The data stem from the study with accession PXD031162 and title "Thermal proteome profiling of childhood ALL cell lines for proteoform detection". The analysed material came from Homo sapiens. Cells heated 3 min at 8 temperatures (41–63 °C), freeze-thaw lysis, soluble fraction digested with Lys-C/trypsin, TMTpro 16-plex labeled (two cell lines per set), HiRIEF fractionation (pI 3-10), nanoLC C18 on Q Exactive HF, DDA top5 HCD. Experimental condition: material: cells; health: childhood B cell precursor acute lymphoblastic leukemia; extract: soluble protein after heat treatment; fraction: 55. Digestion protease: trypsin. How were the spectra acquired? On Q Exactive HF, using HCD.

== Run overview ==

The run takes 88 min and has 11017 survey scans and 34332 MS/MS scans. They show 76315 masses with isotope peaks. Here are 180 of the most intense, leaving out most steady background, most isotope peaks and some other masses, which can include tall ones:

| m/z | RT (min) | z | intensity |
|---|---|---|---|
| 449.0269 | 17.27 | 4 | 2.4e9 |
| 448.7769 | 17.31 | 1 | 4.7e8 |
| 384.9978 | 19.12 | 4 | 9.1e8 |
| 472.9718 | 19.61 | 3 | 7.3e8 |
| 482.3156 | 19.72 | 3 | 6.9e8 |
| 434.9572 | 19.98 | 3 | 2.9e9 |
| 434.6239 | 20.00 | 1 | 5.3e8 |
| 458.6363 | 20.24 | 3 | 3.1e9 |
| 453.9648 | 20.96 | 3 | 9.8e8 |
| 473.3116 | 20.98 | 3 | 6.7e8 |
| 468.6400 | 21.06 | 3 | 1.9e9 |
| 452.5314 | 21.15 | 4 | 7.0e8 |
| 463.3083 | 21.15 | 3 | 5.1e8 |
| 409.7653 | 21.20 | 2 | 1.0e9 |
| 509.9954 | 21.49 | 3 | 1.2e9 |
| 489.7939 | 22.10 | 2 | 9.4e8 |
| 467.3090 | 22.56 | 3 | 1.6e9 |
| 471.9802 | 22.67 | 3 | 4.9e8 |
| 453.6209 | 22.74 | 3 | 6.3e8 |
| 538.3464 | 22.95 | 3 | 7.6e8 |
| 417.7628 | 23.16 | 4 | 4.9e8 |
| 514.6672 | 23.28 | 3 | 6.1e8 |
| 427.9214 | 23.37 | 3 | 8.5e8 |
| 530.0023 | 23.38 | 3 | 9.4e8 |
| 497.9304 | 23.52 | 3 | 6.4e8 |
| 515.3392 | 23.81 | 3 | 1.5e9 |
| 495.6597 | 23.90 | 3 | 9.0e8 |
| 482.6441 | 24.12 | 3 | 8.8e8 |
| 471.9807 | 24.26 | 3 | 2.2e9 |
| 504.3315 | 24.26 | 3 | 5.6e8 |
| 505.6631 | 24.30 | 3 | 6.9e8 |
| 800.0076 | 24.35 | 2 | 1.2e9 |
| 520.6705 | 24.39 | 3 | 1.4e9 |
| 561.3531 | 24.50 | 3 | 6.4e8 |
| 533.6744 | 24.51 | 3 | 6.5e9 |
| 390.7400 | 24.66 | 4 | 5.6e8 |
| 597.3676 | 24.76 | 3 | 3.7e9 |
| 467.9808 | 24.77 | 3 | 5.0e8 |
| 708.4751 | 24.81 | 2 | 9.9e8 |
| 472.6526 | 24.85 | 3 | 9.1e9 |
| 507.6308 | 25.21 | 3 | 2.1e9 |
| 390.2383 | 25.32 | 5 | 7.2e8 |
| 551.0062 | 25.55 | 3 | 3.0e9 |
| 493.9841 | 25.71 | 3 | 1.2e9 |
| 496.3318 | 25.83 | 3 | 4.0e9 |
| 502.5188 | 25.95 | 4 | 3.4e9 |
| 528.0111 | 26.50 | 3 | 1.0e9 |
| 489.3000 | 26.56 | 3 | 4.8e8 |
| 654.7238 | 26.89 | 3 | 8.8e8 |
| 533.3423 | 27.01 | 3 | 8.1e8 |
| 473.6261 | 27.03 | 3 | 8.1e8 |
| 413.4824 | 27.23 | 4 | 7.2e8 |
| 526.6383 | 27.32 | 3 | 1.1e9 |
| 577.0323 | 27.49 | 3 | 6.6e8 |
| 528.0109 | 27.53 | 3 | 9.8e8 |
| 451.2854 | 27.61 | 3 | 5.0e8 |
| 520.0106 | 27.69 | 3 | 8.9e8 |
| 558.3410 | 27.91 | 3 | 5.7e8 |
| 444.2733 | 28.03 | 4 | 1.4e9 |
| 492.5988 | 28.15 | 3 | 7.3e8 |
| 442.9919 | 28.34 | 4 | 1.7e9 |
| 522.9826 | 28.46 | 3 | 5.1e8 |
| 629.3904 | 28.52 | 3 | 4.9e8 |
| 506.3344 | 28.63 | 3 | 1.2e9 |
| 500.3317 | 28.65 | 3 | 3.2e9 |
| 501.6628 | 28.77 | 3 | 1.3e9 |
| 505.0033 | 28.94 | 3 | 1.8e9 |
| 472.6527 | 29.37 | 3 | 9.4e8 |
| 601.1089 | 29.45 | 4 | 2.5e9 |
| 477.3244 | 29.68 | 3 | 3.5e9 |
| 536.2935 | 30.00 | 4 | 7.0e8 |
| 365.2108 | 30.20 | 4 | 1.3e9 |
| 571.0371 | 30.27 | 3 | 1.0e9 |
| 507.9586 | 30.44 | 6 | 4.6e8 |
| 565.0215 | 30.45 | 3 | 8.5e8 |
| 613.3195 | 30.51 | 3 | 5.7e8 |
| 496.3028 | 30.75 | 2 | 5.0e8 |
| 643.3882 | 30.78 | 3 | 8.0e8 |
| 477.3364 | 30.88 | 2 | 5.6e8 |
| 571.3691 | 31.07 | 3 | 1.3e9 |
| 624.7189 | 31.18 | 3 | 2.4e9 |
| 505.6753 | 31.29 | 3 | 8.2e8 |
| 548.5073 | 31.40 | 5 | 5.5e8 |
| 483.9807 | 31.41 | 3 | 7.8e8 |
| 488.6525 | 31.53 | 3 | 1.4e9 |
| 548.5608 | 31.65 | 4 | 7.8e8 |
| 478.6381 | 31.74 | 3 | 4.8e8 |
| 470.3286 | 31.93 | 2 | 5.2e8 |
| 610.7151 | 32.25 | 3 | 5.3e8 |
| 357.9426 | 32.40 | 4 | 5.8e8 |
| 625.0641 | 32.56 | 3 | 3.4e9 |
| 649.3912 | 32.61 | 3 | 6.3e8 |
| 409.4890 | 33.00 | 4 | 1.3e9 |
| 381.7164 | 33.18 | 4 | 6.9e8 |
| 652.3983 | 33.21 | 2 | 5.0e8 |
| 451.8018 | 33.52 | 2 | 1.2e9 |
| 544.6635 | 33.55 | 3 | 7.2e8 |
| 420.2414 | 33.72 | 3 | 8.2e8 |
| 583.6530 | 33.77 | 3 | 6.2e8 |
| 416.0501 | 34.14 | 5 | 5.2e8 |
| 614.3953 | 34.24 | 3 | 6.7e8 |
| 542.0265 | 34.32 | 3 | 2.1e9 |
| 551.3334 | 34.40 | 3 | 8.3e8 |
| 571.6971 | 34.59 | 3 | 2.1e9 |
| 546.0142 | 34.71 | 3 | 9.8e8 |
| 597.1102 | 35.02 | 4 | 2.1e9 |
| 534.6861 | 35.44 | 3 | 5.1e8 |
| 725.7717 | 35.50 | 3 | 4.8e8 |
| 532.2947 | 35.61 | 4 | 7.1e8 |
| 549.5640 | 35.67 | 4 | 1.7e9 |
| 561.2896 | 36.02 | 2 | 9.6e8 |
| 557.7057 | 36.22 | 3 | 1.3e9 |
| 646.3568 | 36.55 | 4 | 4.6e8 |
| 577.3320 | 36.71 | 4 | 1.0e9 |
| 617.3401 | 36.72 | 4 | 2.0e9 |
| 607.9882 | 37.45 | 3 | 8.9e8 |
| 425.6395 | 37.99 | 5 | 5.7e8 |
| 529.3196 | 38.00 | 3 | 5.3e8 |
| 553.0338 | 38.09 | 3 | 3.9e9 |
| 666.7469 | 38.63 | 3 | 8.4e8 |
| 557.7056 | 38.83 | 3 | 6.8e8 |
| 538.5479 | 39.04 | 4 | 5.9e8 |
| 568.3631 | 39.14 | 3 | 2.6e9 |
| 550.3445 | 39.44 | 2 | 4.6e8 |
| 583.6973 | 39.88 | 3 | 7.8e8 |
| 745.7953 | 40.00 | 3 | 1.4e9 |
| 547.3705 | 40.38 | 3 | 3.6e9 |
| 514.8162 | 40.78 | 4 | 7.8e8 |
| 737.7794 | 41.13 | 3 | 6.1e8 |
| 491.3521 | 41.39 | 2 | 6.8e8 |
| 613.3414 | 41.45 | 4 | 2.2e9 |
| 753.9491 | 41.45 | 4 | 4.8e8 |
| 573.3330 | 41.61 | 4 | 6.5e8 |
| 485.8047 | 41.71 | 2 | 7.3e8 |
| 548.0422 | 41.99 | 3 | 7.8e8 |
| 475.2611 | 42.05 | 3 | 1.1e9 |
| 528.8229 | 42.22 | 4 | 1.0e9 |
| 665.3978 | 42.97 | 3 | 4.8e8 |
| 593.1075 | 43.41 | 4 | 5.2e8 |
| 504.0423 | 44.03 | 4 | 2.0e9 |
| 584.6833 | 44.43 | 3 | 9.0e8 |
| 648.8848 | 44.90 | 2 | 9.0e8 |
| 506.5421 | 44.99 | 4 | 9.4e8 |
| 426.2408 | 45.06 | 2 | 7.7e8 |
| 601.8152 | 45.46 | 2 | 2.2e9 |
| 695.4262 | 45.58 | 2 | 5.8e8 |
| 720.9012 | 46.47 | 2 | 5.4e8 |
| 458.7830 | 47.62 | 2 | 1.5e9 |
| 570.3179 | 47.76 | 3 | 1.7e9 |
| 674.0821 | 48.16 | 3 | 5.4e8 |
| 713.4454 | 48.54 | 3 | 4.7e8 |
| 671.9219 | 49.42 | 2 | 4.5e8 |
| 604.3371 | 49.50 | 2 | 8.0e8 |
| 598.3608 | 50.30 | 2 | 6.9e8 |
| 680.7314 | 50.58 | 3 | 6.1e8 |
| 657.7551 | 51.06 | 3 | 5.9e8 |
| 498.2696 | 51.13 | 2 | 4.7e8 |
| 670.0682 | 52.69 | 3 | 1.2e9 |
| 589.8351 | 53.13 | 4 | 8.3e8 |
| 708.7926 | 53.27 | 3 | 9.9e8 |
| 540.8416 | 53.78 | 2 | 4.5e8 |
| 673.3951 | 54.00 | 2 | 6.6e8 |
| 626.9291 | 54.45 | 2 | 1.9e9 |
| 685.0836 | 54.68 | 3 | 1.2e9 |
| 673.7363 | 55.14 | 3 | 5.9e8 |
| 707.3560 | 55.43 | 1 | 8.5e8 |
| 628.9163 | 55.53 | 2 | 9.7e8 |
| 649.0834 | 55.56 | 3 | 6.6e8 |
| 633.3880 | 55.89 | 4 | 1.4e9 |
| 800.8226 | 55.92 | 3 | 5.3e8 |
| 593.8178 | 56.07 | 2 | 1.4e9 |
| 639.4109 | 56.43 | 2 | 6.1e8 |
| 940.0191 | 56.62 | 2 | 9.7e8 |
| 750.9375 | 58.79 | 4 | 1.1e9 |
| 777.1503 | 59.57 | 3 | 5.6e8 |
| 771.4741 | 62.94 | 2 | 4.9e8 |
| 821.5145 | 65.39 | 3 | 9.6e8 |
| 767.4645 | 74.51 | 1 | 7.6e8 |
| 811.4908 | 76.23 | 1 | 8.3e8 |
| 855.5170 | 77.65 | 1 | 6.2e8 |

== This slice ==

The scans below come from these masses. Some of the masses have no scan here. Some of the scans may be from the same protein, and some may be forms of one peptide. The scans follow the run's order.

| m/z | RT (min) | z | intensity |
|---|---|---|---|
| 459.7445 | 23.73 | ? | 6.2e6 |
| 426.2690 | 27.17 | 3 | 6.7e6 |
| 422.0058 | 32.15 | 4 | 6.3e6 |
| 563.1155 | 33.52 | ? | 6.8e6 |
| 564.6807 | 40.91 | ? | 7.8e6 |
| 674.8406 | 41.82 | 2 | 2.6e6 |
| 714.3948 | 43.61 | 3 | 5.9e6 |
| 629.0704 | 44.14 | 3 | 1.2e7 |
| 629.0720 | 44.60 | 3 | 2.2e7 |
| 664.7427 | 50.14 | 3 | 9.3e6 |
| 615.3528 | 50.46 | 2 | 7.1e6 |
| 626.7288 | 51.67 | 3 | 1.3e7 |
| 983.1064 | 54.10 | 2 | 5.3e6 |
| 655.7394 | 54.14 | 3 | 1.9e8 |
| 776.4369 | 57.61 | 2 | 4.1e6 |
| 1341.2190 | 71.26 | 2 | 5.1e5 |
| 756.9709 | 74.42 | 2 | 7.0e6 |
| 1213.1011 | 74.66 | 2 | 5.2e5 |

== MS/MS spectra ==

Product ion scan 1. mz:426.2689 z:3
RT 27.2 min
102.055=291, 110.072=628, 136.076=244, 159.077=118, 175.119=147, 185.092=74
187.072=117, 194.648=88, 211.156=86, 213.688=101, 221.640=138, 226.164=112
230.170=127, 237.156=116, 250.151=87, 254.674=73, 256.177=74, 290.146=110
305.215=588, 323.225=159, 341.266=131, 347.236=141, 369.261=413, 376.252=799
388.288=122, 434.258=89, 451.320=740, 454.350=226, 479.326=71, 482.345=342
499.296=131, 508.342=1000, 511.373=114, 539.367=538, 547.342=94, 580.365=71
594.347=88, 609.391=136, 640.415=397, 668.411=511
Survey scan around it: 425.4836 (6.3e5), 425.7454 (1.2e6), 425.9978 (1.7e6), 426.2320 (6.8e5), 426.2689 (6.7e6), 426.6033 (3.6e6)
Annotation: 451.320 -> y1 +K(tmtpro); 226.164 -> y1(2+); 508.342 -> y2 +G; 254.674 -> y2(2+); 609.391 -> y3 +T; 256.177 -> b2 +RV; 369.261 -> b3 +L; 482.345 -> b4 +L; 539.367 -> b5 +G; 668.411 -> b6 +E; 341.266 -> a3; 454.350 -> a4; 511.373 -> a5; 640.415 -> a6; 159.077 -> internal TG; 187.072 -> internal GE; 102.055 -> immonium E; 305.215 -> whole tag
Candidate sequences:
* RVLLGETGK(tmtpro) (confidence 99%)

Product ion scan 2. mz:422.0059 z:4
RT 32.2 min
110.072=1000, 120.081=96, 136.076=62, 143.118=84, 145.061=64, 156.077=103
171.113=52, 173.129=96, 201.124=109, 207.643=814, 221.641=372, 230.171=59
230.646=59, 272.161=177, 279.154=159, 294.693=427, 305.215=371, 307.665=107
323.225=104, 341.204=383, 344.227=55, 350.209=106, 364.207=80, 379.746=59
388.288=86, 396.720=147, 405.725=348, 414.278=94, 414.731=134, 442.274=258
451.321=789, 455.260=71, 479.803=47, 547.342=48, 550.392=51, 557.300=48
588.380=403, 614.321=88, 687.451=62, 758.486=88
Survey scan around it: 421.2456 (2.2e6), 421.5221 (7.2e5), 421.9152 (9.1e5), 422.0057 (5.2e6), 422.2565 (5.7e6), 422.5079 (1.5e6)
Annotation: 451.321 -> y1 +K(tmtpro); 588.380 -> y2 +H; 294.693 -> y2(2+); 687.451 -> y3 +V; 344.227 -> y3(2+); 758.486 -> y4 +A; 379.746 -> y4(2+); 479.803 -> y6(2+) +TV; 442.274 -> b1 +(tmtpro)-H; 221.641 -> b1(2+); 557.300 -> b2 +D; 279.154 -> b2(2+); 614.321 -> b3 +G; 307.665 -> b3(2+); 364.207 -> b4(2+) +I; 414.731 -> b5(2+) +T; 405.725 -> b5-H2O(2+); 455.260 -> b6-H2O(2+); 414.278 -> a1; 143.118 -> internal GI-CO; 171.113 -> internal GI; 173.129 -> internal TV-CO; 201.124 -> internal TV; 272.161 -> internal GIT; 110.072 -> immonium H; 305.215 -> whole tag
Candidate sequences:
* (tmtpro)-HDGITVAVHK(tmtpro) (confidence 99%)

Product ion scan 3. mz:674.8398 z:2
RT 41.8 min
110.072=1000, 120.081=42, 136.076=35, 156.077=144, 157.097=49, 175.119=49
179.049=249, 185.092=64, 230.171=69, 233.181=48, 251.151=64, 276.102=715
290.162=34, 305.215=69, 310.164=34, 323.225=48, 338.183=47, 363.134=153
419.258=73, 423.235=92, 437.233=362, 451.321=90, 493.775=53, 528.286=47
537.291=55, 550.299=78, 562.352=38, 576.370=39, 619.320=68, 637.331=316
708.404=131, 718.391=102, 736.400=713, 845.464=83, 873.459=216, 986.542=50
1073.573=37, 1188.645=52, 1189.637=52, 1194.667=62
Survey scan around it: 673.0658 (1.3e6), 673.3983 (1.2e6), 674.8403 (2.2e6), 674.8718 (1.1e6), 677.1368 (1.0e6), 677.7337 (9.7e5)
Annotation: 179.049 -> y1 +C(cam); 276.102 -> y2 +P; 363.134 -> y3 +S; 419.258 -> b1 +(tmtpro)-N; 550.299 -> b2 +M; 637.331 -> b3 +S; 736.400 -> b4 +V; 873.459 -> b5 +H; 437.233 -> b5(2+); 986.542 -> b6 +L; 493.775 -> b6(2+); 1073.573 -> b7 +S; 537.291 -> b7(2+); 619.320 -> b3-H2O; 718.391 -> b4-H2O; 528.286 -> b7-H2O(2+); 708.404 -> a4; 845.464 -> a5; 157.097 -> internal SP-CO; 185.092 -> internal SP; 251.151 -> internal HL; 338.183 -> internal HLS; 110.072 -> immonium H; 305.215 -> whole tag
Candidate sequences:
* (tmtpro)-NMSVHLSPC(cam) (confidence 99%)

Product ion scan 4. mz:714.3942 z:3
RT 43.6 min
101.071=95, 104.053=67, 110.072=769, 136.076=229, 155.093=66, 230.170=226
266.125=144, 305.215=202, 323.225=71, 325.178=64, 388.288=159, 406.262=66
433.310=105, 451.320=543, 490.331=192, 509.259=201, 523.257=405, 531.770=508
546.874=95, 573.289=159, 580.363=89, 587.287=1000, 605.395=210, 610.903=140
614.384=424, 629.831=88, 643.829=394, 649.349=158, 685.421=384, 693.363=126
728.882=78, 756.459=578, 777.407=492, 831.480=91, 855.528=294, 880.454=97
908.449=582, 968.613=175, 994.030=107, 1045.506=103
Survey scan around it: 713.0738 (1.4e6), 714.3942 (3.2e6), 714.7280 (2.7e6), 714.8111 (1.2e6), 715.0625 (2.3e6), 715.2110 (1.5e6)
Annotation: 451.320 -> y1 +K(tmtpro); 614.384 -> y2 +Y; 685.421 -> y3 +A; 756.459 -> y4 +A; 855.528 -> y5 +V; 968.613 -> y6 +L; 406.262 -> b1 +(tmtpro)-T; 649.349 -> b3 +NE; 777.407 -> b4 +Q; 908.449 -> b5 +M; 1045.506 -> b6 +H; 523.257 -> b6(2+); 587.287 -> b7(2+) +Q; 643.829 -> b8(2+) +L; 693.363 -> b9(2+) +V; 728.882 -> b10(2+) +A; 433.310 -> y1-H2O; 880.454 -> a5; 266.125 -> internal HQ; 101.071 -> immonium Q; 104.053 -> immonium M; 110.072 -> immonium H; 136.076 -> immonium Y; 305.215 -> whole tag
Candidate sequences:
* (tmtpro)-TNEQMHQLVAAYK(tmtpro) (confidence 99%)

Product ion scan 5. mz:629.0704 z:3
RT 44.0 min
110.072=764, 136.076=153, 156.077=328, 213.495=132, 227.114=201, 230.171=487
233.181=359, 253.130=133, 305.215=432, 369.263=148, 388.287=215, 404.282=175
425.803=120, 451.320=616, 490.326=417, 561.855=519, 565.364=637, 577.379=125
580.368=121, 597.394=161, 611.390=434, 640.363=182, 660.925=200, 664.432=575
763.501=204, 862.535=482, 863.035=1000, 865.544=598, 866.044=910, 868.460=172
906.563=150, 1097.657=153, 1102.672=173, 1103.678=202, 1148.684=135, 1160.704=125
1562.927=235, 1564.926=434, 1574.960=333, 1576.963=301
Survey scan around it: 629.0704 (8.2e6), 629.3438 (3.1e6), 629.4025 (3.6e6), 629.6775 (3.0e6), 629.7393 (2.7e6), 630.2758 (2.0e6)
Annotation: 451.320 -> y1 +K(tmtpro); 565.364 -> y2 +N; 664.432 -> y3 +V; 763.501 -> y4 +V; 906.563 -> y5 +E(me); 1148.684 -> y7 +LE; 369.263 -> b1(2+) +(tmtpro)-K(tmtpro); 425.803 -> b2(2+) +L; 490.326 -> b3(2+) +E; 561.855 -> b4(2+) +E(me); 611.390 -> b5(2+) +V; 660.925 -> b6(2+) +V; 305.215 -> whole tag
Candidate sequences:
* (tmtpro)-K(tmtpro)LEE(me)VVNK(tmtpro) (confidence 90%)

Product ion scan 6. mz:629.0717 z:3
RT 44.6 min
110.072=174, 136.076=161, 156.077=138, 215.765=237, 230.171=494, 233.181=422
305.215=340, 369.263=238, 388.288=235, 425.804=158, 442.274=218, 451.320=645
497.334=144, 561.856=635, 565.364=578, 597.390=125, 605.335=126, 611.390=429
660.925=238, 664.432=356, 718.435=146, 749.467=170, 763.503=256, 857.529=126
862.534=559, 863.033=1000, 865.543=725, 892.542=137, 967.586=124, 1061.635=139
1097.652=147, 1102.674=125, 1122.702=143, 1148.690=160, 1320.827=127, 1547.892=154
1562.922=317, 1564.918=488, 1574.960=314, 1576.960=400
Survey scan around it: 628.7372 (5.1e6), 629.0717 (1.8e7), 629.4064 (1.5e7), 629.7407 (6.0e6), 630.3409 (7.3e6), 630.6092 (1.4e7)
The same precursor as scan 5. A modification may sit on another residue here, which would move the fragments between the two sites. The peaks in common include scan 5's b4(2+), b5(2+), b6(2+), y1, y2, y3, y4 and y7.
Annotation: 451.320 -> y1 +K(tmtpro); 565.364 -> y2 +N; 664.432 -> y3 +V; 763.503 -> y4 +V; 892.542 -> y5 +E; 1148.690 -> y7 +LE(me); 369.263 -> b1(2+) +(tmtpro)-K(tmtpro); 425.804 -> b2(2+) +L; 497.334 -> b3(2+) +E(me); 1122.702 -> b4 +E; 561.856 -> b4(2+); 611.390 -> b5(2+) +V; 660.925 -> b6(2+) +V; 305.215 -> whole tag
Candidate sequences:
* (tmtpro)-K(tmtpro)LE(me)EVVNK(tmtpro) (confidence 90%)

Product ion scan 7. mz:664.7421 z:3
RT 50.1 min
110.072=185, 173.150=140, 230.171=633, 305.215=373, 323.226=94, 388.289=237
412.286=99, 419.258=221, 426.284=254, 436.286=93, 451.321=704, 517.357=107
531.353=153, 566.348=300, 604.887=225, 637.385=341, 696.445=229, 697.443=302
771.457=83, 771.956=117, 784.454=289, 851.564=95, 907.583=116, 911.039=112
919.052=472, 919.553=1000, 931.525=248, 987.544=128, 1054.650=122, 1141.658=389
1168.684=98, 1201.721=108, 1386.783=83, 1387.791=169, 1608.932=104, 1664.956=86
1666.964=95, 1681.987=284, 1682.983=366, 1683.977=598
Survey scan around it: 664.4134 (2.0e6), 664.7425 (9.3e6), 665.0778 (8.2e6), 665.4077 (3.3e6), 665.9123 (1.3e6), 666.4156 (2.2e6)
Annotation: 451.321 -> y1 +K(tmtpro); 566.348 -> y2 +D; 637.385 -> y3 +A; 784.454 -> y4 +F; 931.525 -> y5 +F; 1141.658 -> y7 +PL; 419.258 -> b1 +(tmtpro)-N; 851.564 -> b2 +K(tmtpro); 426.284 -> b2(2+); 531.353 -> b4(2+) +PL; 604.887 -> b5(2+) +F; 771.457 -> b8(2+) +FAD; 305.215 -> whole tag; 771.956 -> b8(2+) iso1
Candidate sequences:
* (tmtpro)-NK(tmtpro)PLFFADK(tmtpro) (confidence 99%)

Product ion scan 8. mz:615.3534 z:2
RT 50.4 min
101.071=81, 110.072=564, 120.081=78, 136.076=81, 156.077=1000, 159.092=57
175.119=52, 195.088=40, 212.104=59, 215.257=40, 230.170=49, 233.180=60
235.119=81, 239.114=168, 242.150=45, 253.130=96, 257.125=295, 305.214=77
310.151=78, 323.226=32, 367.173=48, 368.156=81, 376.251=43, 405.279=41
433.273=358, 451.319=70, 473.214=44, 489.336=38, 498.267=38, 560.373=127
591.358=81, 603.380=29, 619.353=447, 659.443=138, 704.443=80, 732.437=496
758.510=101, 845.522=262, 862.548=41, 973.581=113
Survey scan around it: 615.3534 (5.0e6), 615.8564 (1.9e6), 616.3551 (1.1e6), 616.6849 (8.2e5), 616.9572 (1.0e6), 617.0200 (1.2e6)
Annotation: 156.077 -> y1 +H; 257.125 -> y2 +T; 498.267 -> y4 +LQ; 433.273 -> b1 +(tmtpro)-Q; 619.353 -> b2 +W; 732.437 -> b3 +L; 845.522 -> b4 +L; 973.581 -> b5 +Q; 239.114 -> y2-H2O; 367.173 -> y3-H2O; 368.156 -> y3-NH3; 405.279 -> a1; 591.358 -> a2; 704.443 -> a3; 242.150 -> internal LQ; 101.071 -> immonium Q; 110.072 -> immonium H; 159.092 -> immonium W; 305.214 -> whole tag
Candidate sequences:
* (tmtpro)-QWLLQTH (confidence 99%)

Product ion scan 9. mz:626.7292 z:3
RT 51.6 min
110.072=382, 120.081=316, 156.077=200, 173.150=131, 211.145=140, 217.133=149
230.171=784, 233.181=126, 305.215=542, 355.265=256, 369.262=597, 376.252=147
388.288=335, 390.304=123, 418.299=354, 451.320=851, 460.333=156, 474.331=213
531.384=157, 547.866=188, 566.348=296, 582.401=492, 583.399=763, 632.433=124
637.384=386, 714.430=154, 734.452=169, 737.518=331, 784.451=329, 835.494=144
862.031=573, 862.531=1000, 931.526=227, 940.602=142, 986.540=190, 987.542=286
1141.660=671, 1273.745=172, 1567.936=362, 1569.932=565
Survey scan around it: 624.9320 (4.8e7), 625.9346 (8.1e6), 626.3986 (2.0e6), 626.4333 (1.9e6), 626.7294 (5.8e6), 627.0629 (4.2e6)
Against scan 7, the neutral mass is about 114.04 Da lighter. Shared peaks include that scan's y1, y2, y3, y4, y5 and y7. Moved by the same mass, divided by the ion's charge: scan 7's b2 to 737.518 (b1 here), b2(2+) to 369.262 (b1(2+) here), b4(2+) to 474.331 (b3(2+) here), b5(2+) to 547.866 (b4(2+) here), b8(2+) to 714.430 (b7(2+) here).
Annotation: 451.320 -> y1 +K(tmtpro); 566.348 -> y2 +D; 637.384 -> y3 +A; 784.451 -> y4 +F; 931.526 -> y5 +F; 1141.660 -> y7 +PL; 737.518 -> b1 +(tmtpro)-K(tmtpro); 369.262 -> b1(2+); 474.331 -> b3(2+) +PL; 547.866 -> b4(2+) +F; 714.430 -> b7(2+) +FAD; 120.081 -> immonium F; 305.215 -> whole tag
Candidate sequences:
* (tmtpro)-K(tmtpro)PLFFADK(tmtpro) (confidence 99%)

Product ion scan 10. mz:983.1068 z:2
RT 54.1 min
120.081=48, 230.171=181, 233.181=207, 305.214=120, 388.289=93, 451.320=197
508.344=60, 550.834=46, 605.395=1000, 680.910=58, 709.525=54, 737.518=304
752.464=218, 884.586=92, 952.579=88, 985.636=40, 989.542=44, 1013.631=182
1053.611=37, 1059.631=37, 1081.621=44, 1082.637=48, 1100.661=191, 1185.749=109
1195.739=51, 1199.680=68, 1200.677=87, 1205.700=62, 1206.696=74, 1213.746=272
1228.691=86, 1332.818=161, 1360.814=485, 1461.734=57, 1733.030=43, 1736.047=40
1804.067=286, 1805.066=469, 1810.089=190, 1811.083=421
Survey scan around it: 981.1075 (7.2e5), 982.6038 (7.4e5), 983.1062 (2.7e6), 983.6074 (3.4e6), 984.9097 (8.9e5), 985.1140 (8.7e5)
Annotation: 451.320 -> y1 +K(tmtpro); 508.344 -> y2 +G; 605.395 -> y3 +P; 752.464 -> y4 +F; 952.579 -> y6 +SL; 1081.621 -> y7 +E; 1228.691 -> y8 +F; 737.518 -> b1 +(tmtpro)-K(tmtpro); 884.586 -> b2 +F; 1013.631 -> b3 +E; 1100.661 -> b4 +S; 550.834 -> b4(2+); 1213.746 -> b5 +L; 1360.814 -> b6 +F; 680.910 -> b6(2+); 1195.739 -> b5-H2O; 709.525 -> a1; 985.636 -> a3; 1185.749 -> a5; 1332.818 -> a6; 120.081 -> immonium F; 305.214 -> whole tag
Candidate sequences:
* (tmtpro)-K(tmtpro)FESLFPGK(tmtpro) (confidence 99%)

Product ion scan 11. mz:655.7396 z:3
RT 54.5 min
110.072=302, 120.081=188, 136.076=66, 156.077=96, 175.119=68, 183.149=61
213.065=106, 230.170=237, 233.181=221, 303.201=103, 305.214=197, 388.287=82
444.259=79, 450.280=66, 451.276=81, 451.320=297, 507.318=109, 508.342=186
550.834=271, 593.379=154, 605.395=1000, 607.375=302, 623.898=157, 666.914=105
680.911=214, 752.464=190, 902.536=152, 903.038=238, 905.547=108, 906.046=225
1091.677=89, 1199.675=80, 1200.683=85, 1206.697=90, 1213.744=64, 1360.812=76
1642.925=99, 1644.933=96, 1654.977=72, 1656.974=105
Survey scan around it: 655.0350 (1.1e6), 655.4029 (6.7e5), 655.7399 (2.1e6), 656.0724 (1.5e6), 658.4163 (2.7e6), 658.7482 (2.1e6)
The same neutral mass as scan 10, in a different charge state and at about the same time. Shared peaks include scan 10's b4(2+), b5, b6, b6(2+), y1, y2, y3 and y4.
Annotation: 451.320 -> y1 +K(tmtpro); 508.342 -> y2 +G; 605.395 -> y3 +P; 303.201 -> y3(2+); 752.464 -> y4 +F; 507.318 -> b3(2+) +(tmtpro)-K(tmtpro)FE; 550.834 -> b4(2+) +S; 1213.744 -> b5 +L; 607.375 -> b5(2+); 1360.812 -> b6 +F; 680.911 -> b6(2+); 120.081 -> immonium F; 305.214 -> whole tag
Candidate sequences:
* (tmtpro)-K(tmtpro)FESLFPGK(tmtpro) (confidence 99%)

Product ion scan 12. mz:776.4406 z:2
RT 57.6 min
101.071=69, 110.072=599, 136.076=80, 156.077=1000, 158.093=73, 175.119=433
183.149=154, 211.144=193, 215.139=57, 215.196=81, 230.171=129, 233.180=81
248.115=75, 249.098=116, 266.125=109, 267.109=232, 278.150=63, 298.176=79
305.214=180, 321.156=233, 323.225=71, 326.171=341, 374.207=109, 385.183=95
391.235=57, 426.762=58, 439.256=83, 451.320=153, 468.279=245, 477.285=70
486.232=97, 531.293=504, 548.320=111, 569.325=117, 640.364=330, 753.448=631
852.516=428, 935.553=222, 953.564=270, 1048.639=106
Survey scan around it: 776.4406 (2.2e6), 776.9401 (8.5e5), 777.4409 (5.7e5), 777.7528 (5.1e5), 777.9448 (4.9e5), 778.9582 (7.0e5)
Annotation: 156.077 -> y1 +H; 385.183 -> y3 +TQ; 486.232 -> y4 +T; 468.279 -> b1 +(tmtpro)-Y; 569.325 -> b2 +T; 640.364 -> b3 +A; 753.448 -> b4 +L; 852.516 -> b5 +V; 953.564 -> b6 +T; 266.125 -> y2-H2O; 267.109 -> y2-NH3; 935.553 -> b6-H2O; 1048.639 -> b7-H2O; 215.139 -> internal TL; 101.071 -> immonium Q; 110.072 -> immonium H; 136.076 -> immonium Y; 305.214 -> whole tag
Candidate sequences:
* (tmtpro)-YTALVTLTTQH (confidence 99%)

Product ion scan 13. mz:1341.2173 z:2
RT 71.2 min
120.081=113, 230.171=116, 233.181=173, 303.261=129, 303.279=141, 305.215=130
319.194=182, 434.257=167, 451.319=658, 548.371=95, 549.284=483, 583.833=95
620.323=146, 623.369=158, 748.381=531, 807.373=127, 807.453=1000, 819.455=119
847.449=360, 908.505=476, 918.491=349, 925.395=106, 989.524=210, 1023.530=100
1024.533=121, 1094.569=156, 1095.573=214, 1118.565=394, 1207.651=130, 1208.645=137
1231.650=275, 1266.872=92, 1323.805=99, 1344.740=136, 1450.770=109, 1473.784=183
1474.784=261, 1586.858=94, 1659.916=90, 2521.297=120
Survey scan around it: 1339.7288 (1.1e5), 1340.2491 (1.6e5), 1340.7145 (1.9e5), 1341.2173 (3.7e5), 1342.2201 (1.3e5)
Annotation: 451.319 -> y1 +K(tmtpro); 623.369 -> y3 +GD; 807.453 -> y5 +PS; 908.505 -> y6 +T; 1023.530 -> y7 +D; 1094.569 -> y8 +A; 1207.651 -> y9 +I; 434.257 -> b1 +(tmtpro)-E; 549.284 -> b2 +D; 620.323 -> b3 +A; 748.381 -> b4 +Q; 847.449 -> b5 +V; 918.491 -> b6 +A; 989.524 -> b7 +A; 1118.565 -> b8 +E; 1231.650 -> b9 +I; 1344.740 -> b10 +L; 1473.784 -> b11 +E; 1586.858 -> b12 +I; 819.455 -> a5; 305.215 -> whole tag; 1024.533 -> y7 iso1; 1095.573 -> y8 iso1; 1208.645 -> y9 iso1; 1474.784 -> b11 iso1
Candidate sequences:
* (tmtpro)-EDAQVAAEILEIADTPSGDK(tmtpro) selected as M+1 (confidence 99%)

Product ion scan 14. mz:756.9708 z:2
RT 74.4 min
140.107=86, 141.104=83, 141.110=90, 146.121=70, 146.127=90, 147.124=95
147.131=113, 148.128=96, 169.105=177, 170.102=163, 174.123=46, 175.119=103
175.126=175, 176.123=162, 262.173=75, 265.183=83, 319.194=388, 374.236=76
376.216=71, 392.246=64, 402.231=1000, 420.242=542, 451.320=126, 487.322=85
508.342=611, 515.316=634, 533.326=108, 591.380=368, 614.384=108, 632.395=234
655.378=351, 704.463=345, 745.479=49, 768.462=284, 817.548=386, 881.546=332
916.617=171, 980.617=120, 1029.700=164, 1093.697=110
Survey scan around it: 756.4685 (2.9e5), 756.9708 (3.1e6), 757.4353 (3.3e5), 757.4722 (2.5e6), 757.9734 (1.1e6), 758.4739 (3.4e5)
Annotation: 451.320 -> y1 +K(tmtpro); 655.378 -> y3 +GM(ox); 768.462 -> y4 +L; 881.546 -> y5 +L; 980.617 -> y6 +V; 533.326 -> b2 +(tmtpro)-VE; 632.395 -> b3 +V; 745.479 -> b4 +L; 591.380 -> y3-CH4SO; 704.463 -> y4-CH4SO; 817.548 -> y5-CH4SO; 916.617 -> y6-CH4SO; 515.316 -> b2-H2O; 614.384 -> b3-H2O
Candidate sequences:
* (tmtpro)-VEVLLGM(ox)K(tmtpro) (confidence 98%)

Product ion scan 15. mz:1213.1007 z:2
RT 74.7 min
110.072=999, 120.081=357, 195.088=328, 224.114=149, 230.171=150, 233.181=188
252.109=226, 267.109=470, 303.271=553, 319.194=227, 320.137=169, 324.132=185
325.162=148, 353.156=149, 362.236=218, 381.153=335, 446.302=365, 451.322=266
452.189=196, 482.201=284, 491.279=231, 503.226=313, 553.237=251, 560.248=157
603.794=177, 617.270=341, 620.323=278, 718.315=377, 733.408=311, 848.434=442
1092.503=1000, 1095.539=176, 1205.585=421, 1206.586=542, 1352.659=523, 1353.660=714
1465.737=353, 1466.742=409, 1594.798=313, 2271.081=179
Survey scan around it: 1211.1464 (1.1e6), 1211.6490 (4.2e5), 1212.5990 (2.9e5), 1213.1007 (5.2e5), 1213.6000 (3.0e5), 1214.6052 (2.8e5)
Annotation: 503.226 -> y4; 560.248 -> y5 +G; 617.270 -> y6 +G; 718.315 -> y7 +T; 362.236 -> b1 +(tmtpro)-G; 491.279 -> b2 +E; 620.323 -> b3 +E; 733.408 -> b4 +L; 848.434 -> b5 +D; 1092.503 -> b7 +ED; 1205.585 -> b8 +L; 1352.659 -> b9 +F; 1465.737 -> b10 +L; 195.088 -> internal GH; 252.109 -> internal GGH; 267.109 -> internal HE; 324.132 -> internal GHE; 353.156 -> internal TGGH; 381.153 -> internal GGHE; 110.072 -> immonium H; 120.081 -> immonium F; 1206.586 -> b8 iso1; 1353.660 -> b9 iso1; 1466.742 -> b10 iso1
Candidate sequences:
* (tmtpro)-GEELDEDLFLQLTGGHEAF selected as M+1 (confidence 98%)

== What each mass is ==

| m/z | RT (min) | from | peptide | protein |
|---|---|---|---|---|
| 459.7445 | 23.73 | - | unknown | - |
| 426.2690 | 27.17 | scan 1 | RVLLGETGK(tmtpro) | RPS11 |
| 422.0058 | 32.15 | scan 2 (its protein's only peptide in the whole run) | (tmtpro)-HDGITVAVHK(tmtpro) | LAMTOR5 (rests on one peptide) |
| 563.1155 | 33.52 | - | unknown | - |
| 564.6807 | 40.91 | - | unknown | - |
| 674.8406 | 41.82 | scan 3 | (tmtpro)-NMSVHLSPC(cam) | RPS11 |
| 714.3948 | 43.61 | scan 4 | (tmtpro)-TNEQMHQLVAAYK(tmtpro) | ANXA6 |
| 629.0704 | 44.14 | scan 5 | (tmtpro)-K(tmtpro)LEE(me)VVNK(tmtpro) | ZC3H15 |
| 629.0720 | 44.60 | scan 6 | (tmtpro)-K(tmtpro)LE(me)EVVNK(tmtpro) | ZC3H15 |
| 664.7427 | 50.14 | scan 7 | (tmtpro)-NK(tmtpro)PLFFADK(tmtpro) | ANXA6 |
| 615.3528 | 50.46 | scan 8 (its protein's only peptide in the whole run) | (tmtpro)-QWLLQTH | FERMT3 (rests on one peptide) |
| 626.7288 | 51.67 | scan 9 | (tmtpro)-K(tmtpro)PLFFADK(tmtpro) | ANXA6 |
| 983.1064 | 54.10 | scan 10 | (tmtpro)-K(tmtpro)FESLFPGK(tmtpro) | FLII |
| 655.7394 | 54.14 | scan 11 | (tmtpro)-K(tmtpro)FESLFPGK(tmtpro) | FLII |
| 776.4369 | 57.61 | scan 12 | (tmtpro)-YTALVTLTTQH | MACF1 |
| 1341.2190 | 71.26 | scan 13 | (tmtpro)-EDAQVAAEILEIADTPSGDK(tmtpro) selected as M+1 | ANXA6 |
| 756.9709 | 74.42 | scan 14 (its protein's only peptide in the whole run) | (tmtpro)-VEVLLGM(ox)K(tmtpro) | THSD7A (rests on one peptide) |
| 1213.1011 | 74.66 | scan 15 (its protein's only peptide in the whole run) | (tmtpro)-GEELDEDLFLQLTGGHEAF selected as M+1 | FERMT3 (rests on one peptide) |

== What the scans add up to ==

- Scans 1 and 3: 2 peptides of Small ribosomal subunit protein uS17 (RPS11, P62280). These scans cover residues 22-30 and 108-116 of its 158 residues.
- Scans 4, 7, 9 and 13: 4 peptides of Annexin A6 (ANXA6, P08133). These scans cover residues 123-135, 521-540 and 599-607 of its 673 residues.
- Scans 8 and 15: 2 peptides of Fermitin family homolog 3 (FERMT3, Q86UX7). These scans cover residues 71-77 and 649-667 of its 667 residues.